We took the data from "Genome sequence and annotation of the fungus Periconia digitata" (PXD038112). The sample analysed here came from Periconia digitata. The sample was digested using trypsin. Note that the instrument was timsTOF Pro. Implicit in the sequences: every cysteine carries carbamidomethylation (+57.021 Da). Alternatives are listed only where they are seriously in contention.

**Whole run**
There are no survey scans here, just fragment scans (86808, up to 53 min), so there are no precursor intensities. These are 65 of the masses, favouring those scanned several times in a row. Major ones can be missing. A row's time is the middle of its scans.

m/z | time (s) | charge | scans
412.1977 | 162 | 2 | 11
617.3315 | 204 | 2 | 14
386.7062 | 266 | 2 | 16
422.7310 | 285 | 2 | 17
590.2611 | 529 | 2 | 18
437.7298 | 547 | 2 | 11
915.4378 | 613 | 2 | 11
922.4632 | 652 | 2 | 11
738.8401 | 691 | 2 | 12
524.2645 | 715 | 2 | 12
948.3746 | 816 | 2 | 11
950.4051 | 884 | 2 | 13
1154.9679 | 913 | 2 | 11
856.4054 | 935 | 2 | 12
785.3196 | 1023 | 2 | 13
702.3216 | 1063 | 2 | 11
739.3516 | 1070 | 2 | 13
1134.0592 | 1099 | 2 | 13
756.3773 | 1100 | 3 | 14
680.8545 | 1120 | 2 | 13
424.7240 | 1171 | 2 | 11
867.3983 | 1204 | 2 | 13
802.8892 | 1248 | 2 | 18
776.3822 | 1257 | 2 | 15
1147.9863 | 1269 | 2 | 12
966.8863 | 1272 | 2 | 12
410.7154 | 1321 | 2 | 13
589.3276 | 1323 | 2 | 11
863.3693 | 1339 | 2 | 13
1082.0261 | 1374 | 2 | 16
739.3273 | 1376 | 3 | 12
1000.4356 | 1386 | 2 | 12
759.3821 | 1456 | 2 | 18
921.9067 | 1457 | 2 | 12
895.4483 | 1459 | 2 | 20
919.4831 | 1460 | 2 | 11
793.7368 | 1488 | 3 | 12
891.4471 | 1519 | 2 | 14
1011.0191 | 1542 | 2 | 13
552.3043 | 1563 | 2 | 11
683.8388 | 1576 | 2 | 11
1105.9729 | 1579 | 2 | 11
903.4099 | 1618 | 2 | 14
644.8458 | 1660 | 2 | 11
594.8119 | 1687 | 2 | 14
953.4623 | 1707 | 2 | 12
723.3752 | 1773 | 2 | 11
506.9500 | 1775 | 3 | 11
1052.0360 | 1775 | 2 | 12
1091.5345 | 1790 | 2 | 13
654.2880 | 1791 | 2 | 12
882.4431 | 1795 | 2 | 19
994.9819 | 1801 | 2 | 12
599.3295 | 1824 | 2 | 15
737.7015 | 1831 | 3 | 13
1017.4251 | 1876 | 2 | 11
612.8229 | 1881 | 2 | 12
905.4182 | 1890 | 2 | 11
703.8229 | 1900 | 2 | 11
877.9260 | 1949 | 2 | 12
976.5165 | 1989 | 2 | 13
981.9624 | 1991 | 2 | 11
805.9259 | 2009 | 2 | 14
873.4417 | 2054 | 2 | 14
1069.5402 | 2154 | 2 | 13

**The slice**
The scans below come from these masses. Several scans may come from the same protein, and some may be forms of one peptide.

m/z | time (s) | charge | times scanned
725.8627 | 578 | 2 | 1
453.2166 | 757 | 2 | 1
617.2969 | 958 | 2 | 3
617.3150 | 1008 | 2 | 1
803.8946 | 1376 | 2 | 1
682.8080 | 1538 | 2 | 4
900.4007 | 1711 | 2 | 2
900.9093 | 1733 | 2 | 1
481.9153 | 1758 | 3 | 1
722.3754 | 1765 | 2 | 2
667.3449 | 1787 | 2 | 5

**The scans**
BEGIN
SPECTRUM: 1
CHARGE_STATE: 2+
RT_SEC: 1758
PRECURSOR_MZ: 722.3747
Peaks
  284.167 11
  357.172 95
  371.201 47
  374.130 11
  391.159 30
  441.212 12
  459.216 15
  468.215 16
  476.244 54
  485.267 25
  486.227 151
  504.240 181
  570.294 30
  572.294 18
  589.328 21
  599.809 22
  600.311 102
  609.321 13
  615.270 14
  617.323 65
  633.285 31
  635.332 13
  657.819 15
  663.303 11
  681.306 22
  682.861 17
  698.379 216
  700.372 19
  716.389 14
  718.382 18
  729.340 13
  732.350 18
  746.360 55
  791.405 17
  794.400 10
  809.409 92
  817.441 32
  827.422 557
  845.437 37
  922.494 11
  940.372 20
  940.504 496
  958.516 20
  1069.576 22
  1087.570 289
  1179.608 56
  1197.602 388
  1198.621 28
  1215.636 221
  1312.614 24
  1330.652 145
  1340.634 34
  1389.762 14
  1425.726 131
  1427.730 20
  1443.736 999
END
Best match: LDQFIEVIDSHK (prob. 99%)
From: Hsp90 chaperone protein kinase-targeting subunit (PDIGIT_LOCUS14216, A0A9W4XRK5)
Fragment ions:
284.167: y2
357.172: b3
371.201: y3
391.159: int. DQF
468.215: y4-H2O
476.244: a4
486.227: y4
504.240: b4
589.328: a5
599.809: y10-NH3²⁺
617.323: b5
698.379: y6
729.340: b6-NH3
746.360: b6
809.409: y7-H2O
817.441: a7
827.422: y7
845.437: b7
922.494: y8-H2O
940.504: y8
958.516: b8
1069.576: y9-H2O
1087.570: y9
1197.602: y10-H2O
1198.621: y10-NH3
1215.636: y10
1330.652: y11
1443.736: precursor

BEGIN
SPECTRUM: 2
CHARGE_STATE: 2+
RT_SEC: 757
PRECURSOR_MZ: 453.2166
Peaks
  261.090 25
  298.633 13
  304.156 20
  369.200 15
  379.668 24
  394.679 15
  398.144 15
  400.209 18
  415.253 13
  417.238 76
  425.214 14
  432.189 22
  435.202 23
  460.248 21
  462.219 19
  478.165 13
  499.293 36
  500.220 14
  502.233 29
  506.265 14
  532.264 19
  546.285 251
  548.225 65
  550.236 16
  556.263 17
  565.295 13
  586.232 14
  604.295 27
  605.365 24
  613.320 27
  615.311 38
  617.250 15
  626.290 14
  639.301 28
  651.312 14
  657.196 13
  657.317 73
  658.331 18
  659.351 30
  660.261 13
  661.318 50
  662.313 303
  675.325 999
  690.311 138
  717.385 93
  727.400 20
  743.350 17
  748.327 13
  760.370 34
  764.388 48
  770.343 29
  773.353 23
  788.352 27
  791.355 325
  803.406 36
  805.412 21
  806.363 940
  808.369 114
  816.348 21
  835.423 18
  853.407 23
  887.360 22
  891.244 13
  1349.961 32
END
Best match: VMEEIER (prob. 99%)
From: Hsp90 chaperone protein kinase-targeting subunit (PDIGIT_LOCUS14216, A0A9W4XRK5)
Fragment ions:
261.090: int. ME
304.156: y2
394.679: y6-H2O²⁺
400.209: y3-NH3
417.238: y3
546.285: y4
657.317: y5-H2O
675.325: y5
788.352: y6-H2O
806.363: y6

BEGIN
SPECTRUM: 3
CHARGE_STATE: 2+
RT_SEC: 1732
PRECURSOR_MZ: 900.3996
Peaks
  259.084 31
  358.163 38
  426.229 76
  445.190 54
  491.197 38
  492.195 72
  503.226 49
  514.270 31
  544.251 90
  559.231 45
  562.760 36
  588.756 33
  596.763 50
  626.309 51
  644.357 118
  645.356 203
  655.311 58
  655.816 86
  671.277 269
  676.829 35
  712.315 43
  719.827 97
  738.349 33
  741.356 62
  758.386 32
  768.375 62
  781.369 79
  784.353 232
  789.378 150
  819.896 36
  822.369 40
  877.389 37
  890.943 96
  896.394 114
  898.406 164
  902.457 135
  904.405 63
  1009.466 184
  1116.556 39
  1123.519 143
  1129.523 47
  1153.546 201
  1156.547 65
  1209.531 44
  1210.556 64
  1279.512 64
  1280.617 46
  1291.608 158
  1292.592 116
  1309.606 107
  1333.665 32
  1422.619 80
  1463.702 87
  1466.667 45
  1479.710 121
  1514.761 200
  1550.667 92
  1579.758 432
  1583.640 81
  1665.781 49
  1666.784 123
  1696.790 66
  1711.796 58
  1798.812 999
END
Best match: MPGQQEPQLNSVEEVD (prob. 85%)
From: Hsp90 chaperone protein kinase-targeting subunit (PDIGIT_LOCUS14216, A0A9W4XRK5)
Fragment ions:
358.163: int. VEE
445.190: int. SVEE
491.197: y4
671.277: b6
896.394: b8
1009.466: b9
1123.519: b10
1129.523: y10
1210.556: b11
1291.608: b12-H2O
1292.592: b12-NH3
1309.606: b12
1550.667: b14-NH3
1666.784: b15

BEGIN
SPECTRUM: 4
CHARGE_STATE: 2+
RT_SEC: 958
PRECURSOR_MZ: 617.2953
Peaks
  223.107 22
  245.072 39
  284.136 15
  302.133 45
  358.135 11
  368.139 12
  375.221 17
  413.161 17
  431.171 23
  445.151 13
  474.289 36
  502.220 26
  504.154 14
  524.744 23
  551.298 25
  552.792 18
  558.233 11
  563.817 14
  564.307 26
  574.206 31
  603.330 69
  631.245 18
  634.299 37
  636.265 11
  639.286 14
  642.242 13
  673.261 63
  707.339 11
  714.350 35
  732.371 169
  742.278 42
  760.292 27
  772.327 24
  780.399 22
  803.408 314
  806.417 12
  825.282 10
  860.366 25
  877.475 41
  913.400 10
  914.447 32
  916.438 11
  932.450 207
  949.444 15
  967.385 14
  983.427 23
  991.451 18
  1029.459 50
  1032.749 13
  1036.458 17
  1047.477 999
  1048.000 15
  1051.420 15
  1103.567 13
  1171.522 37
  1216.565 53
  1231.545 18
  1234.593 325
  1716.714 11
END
Best match: SVDEAEEVVEK (prob. 99%)
From: Hsp90 chaperone protein kinase-targeting subunit (PDIGIT_LOCUS14216, A0A9W4XRK5)
Fragment ions:
302.133: b3
375.221: y3
413.161: b4-H2O
431.171: b4
445.151: int. DEAE
474.289: y4
603.330: y5
732.371: y6
742.278: b7-H2O
760.292: b7
803.408: y7
914.447: y8-H2O
932.450: y8
1029.459: y9-H2O
1047.477: y9

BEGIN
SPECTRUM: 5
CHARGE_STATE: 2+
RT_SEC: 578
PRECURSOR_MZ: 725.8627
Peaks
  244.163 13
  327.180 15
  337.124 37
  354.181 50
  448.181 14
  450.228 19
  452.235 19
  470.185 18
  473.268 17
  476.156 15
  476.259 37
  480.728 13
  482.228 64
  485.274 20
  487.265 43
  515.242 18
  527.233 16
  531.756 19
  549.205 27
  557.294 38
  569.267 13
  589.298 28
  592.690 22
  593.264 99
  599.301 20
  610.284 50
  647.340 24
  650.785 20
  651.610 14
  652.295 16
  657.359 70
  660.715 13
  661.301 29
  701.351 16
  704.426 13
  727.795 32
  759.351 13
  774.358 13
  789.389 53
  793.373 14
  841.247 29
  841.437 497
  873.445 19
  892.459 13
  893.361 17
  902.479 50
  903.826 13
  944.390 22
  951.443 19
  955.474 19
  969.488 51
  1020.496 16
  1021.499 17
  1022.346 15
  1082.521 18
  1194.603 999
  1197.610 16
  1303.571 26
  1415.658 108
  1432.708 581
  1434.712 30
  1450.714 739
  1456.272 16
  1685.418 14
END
Best match: QQPQQPSPSASAPK (prob. 99%)
From: Hsp90 chaperone protein kinase-targeting subunit (PDIGIT_LOCUS14216, A0A9W4XRK5)
Fragment ions:
244.163: y2
354.181: b3
473.268: y5
482.228: b4
589.298: y12-NH3²⁺
593.264: b5-NH3
610.284: b5
657.359: y7
841.437: y9
969.488: y10
1194.603: y12
1450.714: precursor

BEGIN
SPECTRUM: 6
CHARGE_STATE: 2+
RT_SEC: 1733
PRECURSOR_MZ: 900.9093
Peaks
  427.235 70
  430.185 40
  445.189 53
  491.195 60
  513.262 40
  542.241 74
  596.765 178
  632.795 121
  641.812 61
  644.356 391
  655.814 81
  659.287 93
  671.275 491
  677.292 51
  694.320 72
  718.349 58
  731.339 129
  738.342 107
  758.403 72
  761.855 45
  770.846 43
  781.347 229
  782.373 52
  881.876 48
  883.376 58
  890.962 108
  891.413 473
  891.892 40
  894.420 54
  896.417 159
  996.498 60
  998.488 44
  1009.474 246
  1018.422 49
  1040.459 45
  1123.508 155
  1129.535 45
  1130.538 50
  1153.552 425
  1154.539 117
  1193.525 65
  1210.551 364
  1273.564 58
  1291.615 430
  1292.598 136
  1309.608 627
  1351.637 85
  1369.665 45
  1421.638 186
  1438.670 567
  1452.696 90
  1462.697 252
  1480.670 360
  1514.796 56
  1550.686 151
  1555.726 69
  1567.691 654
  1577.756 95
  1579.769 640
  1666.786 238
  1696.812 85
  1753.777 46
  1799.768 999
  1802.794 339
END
Best match: MPGQQEPQLNSVEEVD via the M+1 peak (prob. 95%)
From: Hsp90 chaperone protein kinase-targeting subunit (PDIGIT_LOCUS14216, A0A9W4XRK5)
Fragment ions:
445.189: int. SVEE
491.195: y4
542.241: b5
659.287: y6-H2O
671.275: b6
677.292: y6
891.413: precursor-H2O²⁺
891.892: precursor-NH3²⁺
1009.474: b9
1123.508: b10
1129.535: y10
1130.538: y10+i
1193.525: b11-NH3
1210.551: b11
1291.615: b12-H2O
1292.598: b12-NH3
1309.608: b12
1421.638: b13-NH3
1438.670: b13
1550.686: b14-NH3
1567.691: b14
1666.786: b15

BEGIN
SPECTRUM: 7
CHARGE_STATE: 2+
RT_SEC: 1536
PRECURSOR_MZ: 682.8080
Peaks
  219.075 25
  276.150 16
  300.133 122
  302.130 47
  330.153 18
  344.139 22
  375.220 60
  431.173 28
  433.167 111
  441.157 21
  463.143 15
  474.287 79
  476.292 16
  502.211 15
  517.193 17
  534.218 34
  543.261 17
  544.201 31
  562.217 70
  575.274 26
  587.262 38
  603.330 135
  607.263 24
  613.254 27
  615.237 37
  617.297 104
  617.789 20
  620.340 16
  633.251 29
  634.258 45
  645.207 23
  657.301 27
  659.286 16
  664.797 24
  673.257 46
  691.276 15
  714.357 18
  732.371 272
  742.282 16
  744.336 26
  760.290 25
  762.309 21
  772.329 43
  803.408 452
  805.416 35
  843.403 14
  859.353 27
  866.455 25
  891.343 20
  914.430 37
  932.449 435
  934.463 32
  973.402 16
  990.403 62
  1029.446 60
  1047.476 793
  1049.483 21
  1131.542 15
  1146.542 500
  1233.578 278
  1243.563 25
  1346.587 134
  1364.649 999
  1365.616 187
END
Against scan 4, the neutral mass is about 131.03 Da heavier. The peaks in common include that scan's y3, y4, y5, y6, y7, y8 and y9. Moved by the same mass: that scan's b3 to 433.167 (b4 here).
Best match: MSVDEAEEVVEK (prob. 99%)
From: Hsp90 chaperone protein kinase-targeting subunit (PDIGIT_LOCUS14216, A0A9W4XRK5)
Fragment ions:
219.075: b2
276.150: y2
300.133: b3-H2O
302.130: int. SVD
375.220: y3
431.173: int. SVDE
433.167: b4
474.287: y4
534.218: a5
544.201: b5-H2O
562.217: b5
603.330: y5
615.237: b6-H2O
617.297: y11²⁺
633.251: b6
714.357: y6-H2O
732.371: y6
803.408: y7
891.343: b8
914.430: y8-H2O
932.449: y8
990.403: b9
1047.476: y9
1146.542: y10
1233.578: y11

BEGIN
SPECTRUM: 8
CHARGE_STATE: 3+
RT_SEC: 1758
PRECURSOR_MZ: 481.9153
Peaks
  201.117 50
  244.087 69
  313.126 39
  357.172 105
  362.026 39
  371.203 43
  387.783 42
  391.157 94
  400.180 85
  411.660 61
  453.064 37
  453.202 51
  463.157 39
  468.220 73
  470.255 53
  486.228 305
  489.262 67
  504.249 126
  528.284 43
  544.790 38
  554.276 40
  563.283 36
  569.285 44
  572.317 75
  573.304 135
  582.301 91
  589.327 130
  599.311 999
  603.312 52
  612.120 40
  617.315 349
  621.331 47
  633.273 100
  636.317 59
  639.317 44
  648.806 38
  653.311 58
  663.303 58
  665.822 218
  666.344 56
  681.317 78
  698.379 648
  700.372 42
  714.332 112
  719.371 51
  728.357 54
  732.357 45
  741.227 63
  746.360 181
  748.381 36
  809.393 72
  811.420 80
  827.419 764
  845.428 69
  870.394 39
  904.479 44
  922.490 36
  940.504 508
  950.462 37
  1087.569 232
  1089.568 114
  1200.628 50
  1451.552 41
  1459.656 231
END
The same neutral mass as scan 1, in a different charge state and at about the same time. Shared peaks include scan 1's b6, b7, y3, y4, y6, y7, y8 and y9.
Best match: LDQFIEVIDSHK (prob. 99%)
From: Hsp90 chaperone protein kinase-targeting subunit (PDIGIT_LOCUS14216, A0A9W4XRK5)
Fragment ions:
357.172: b3
371.203: y3
391.157: int. DQF
468.220: y4-H2O
486.228: y4
504.249: b4
599.311: y5
665.822: y11²⁺
698.379: y6
728.357: b6-H2O
746.360: b6
827.419: y7
845.428: b7
922.490: y8-H2O
940.504: y8
1087.569: y9

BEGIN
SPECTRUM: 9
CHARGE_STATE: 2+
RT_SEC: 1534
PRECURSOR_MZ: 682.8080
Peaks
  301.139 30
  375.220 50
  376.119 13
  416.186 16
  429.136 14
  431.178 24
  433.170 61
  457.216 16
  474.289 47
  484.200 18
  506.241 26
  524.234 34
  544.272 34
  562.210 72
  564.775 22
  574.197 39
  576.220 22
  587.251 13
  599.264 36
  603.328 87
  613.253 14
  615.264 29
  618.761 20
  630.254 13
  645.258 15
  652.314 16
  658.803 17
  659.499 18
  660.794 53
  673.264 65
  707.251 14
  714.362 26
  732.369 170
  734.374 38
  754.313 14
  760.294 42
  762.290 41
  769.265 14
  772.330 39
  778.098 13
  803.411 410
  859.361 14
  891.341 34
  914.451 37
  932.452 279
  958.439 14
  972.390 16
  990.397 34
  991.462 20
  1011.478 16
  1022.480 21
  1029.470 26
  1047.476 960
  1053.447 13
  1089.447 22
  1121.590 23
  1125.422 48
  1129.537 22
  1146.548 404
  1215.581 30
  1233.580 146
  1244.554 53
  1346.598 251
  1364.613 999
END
The same precursor as scan 7 and at about the same time. The peaks in common include scan 7's y4, y5, y6, y7, y8, y9, y10 and y11.
Best match: MSVDEAEEVVEK (prob. 99%)
From: Hsp90 chaperone protein kinase-targeting subunit (PDIGIT_LOCUS14216, A0A9W4XRK5)
Fragment ions:
375.220: y3
433.170: b4
474.289: y4
524.234: y9²⁺
562.210: b5
564.775: y10-H2O²⁺
603.328: y5
714.362: y6-H2O
732.369: y6
762.290: b7
803.411: y7
891.341: b8
914.451: y8-H2O
932.452: y8
972.390: b9-H2O
990.397: b9
1029.470: y9-H2O
1047.476: y9
1089.447: b10
1129.537: y10-NH3
1146.548: y10
1215.581: y11-H2O
1233.580: y11
1364.613: precursor

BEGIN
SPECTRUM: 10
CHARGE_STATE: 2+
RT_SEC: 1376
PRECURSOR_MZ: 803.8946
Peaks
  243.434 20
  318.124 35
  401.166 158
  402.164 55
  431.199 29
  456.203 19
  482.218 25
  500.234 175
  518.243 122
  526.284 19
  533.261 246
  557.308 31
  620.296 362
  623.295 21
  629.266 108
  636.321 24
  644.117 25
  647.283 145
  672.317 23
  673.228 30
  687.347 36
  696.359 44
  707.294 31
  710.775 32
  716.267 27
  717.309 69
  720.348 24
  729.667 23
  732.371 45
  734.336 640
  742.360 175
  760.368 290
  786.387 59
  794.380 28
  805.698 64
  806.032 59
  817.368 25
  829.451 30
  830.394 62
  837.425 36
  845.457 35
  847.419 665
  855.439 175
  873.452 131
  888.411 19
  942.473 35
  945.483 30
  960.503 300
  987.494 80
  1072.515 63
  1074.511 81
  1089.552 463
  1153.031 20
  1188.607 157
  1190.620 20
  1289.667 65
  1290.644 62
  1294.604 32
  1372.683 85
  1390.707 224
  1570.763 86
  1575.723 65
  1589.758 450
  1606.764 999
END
Best match: SETTVELLNSPSSSR (prob. 99%)
From: Hsp90 chaperone protein kinase-targeting subunit (PDIGIT_LOCUS14216, A0A9W4XRK5)
Fragment ions:
318.124: b3
401.166: b4-H2O
500.234: b5-H2O
518.243: b5
533.261: y5
620.296: y6
629.266: b6-H2O
636.321: y12-H2O²⁺
647.283: b6
687.347: y13-NH3²⁺
717.309: y7-NH3
732.371: a7
734.336: y7
742.360: b7-H2O
760.368: b7
830.394: y8-NH3
845.457: a8
847.419: y8
855.439: b8-H2O
873.452: b8
960.503: y9
987.494: b9
1072.515: y10-NH3
1074.511: b10
1089.552: y10
1188.607: y11
1289.667: y12
1372.683: y13-H2O
1390.707: y13

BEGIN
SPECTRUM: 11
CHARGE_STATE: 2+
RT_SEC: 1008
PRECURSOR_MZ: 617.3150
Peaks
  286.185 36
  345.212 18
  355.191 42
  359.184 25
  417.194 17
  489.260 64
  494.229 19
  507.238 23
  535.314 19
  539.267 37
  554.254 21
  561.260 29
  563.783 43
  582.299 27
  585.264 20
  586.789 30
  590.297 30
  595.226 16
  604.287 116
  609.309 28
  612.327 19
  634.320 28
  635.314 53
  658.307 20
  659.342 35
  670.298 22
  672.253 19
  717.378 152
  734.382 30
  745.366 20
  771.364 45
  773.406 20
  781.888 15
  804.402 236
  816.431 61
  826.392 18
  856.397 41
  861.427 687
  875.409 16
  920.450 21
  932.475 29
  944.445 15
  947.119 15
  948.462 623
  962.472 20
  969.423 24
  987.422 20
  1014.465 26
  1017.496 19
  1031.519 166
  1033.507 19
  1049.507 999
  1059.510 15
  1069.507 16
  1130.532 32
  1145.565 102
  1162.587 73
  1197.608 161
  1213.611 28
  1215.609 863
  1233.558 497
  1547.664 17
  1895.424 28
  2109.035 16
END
Best match: ALTSGSLDEVNK (prob. 99%)
From: Hsp90 chaperone protein kinase-targeting subunit (PDIGIT_LOCUS14216, A0A9W4XRK5)
Fragment ions:
355.191: b4-H2O
359.184: y6²⁺
489.260: y4
604.287: y5
612.327: b7-H2O
717.378: y6
745.366: b8
804.402: y7
856.397: b9-H2O
861.427: y8
948.462: y9
1049.507: y10
1069.507: b11-H2O
1145.565: y11-NH3
1162.587: y11

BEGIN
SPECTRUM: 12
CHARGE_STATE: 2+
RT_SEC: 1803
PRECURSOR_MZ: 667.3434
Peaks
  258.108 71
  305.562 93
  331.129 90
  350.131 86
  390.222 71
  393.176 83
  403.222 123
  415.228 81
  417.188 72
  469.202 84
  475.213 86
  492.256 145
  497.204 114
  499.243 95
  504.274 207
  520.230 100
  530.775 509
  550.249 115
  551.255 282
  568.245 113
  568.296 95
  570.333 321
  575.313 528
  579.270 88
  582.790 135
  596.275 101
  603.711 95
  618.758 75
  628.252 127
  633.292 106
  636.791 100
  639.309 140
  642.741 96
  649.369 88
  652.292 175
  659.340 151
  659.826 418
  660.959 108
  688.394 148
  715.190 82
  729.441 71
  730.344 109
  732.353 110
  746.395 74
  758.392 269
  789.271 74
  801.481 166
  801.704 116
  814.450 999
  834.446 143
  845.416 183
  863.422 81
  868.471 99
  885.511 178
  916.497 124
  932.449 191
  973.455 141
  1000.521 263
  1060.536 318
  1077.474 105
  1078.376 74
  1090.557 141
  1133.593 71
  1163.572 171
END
Best match: AVYDAFPPGLQR (prob. 90%)
From: Hsp90 chaperone protein kinase-targeting subunit (PDIGIT_LOCUS14216, A0A9W4XRK5)
Fragment ions:
350.131: int. YDA
492.256: y9-NH3²⁺
520.230: b5
570.333: y5
814.450: y7
868.471: y8-NH3
885.511: y8
1000.521: y9
1163.572: y10
Probably co-isolated: SNESDLLATIDR, 2+, precursor 667.32. Ions: y4 504.274, y5 575.313, y6 688.394, y7 801.481

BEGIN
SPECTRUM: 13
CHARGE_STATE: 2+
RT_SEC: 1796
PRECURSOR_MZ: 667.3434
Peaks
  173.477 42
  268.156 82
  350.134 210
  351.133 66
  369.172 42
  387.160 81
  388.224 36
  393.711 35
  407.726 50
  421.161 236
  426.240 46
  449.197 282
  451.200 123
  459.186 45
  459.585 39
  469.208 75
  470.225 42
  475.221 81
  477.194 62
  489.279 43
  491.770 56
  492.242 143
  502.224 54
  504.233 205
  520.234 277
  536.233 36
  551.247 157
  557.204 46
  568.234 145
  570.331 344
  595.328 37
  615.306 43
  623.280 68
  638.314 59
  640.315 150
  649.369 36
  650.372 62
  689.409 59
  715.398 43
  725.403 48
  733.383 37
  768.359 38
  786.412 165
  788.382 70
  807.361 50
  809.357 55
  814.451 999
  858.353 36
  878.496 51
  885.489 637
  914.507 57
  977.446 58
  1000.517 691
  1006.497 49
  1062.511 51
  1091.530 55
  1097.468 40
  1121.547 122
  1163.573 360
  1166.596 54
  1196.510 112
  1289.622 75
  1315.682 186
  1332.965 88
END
Same precursor as scan 12 and at about the same time. Shared peaks include scan 12's b5, y5, y7, y9 and y10.
Best match: AVYDAFPPGLQR (prob. 90%)
From: Hsp90 chaperone protein kinase-targeting subunit (PDIGIT_LOCUS14216, A0A9W4XRK5)
Fragment ions:
350.134: int. YDA
407.726: y7²⁺
449.197: b4
492.242: y9-NH3²⁺
502.224: b5-H2O
520.234: b5
570.331: y5
814.451: y7
885.489: y8
1000.517: y9
1163.573: y10

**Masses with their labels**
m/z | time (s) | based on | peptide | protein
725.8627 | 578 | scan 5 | QQPQQPSPSASAPK | Hsp90 chaperone protein kinase-targeting subunit (A0A9W4XRK5)
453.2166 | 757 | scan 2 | VMEEIER | Hsp90 chaperone protein kinase-targeting subunit (A0A9W4XRK5)
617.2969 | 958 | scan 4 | SVDEAEEVVEK | Hsp90 chaperone protein kinase-targeting subunit (A0A9W4XRK5)
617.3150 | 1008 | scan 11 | ALTSGSLDEVNK | Hsp90 chaperone protein kinase-targeting subunit (A0A9W4XRK5)
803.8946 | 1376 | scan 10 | SETTVELLNSPSSSR | Hsp90 chaperone protein kinase-targeting subunit (A0A9W4XRK5)
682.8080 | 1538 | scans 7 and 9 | MSVDEAEEVVEK | Hsp90 chaperone protein kinase-targeting subunit (A0A9W4XRK5)
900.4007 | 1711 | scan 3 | MPGQQEPQLNSVEEVD | Hsp90 chaperone protein kinase-targeting subunit (A0A9W4XRK5)
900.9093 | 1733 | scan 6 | MPGQQEPQLNSVEEVD via the M+1 peak | Hsp90 chaperone protein kinase-targeting subunit (A0A9W4XRK5)
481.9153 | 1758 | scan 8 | LDQFIEVIDSHK | Hsp90 chaperone protein kinase-targeting subunit (A0A9W4XRK5)
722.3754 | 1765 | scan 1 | LDQFIEVIDSHK | Hsp90 chaperone protein kinase-targeting subunit (A0A9W4XRK5)
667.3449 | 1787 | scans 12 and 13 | AVYDAFPPGLQR | Hsp90 chaperone protein kinase-targeting subunit (A0A9W4XRK5)

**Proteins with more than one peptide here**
- Scans 1, 2, 3, 4, 5, 6, 7, 8, 9, 10, 11, 12 and 13: 9 peptides of Hsp90 chaperone protein kinase-targeting subunit (PDIGIT_LOCUS14216, A0A9W4XRK5). These scans cover residues 153-164, 205-218, 220-234, 428-451, 456-467, 491-497 and 501-516 of its 516 residues.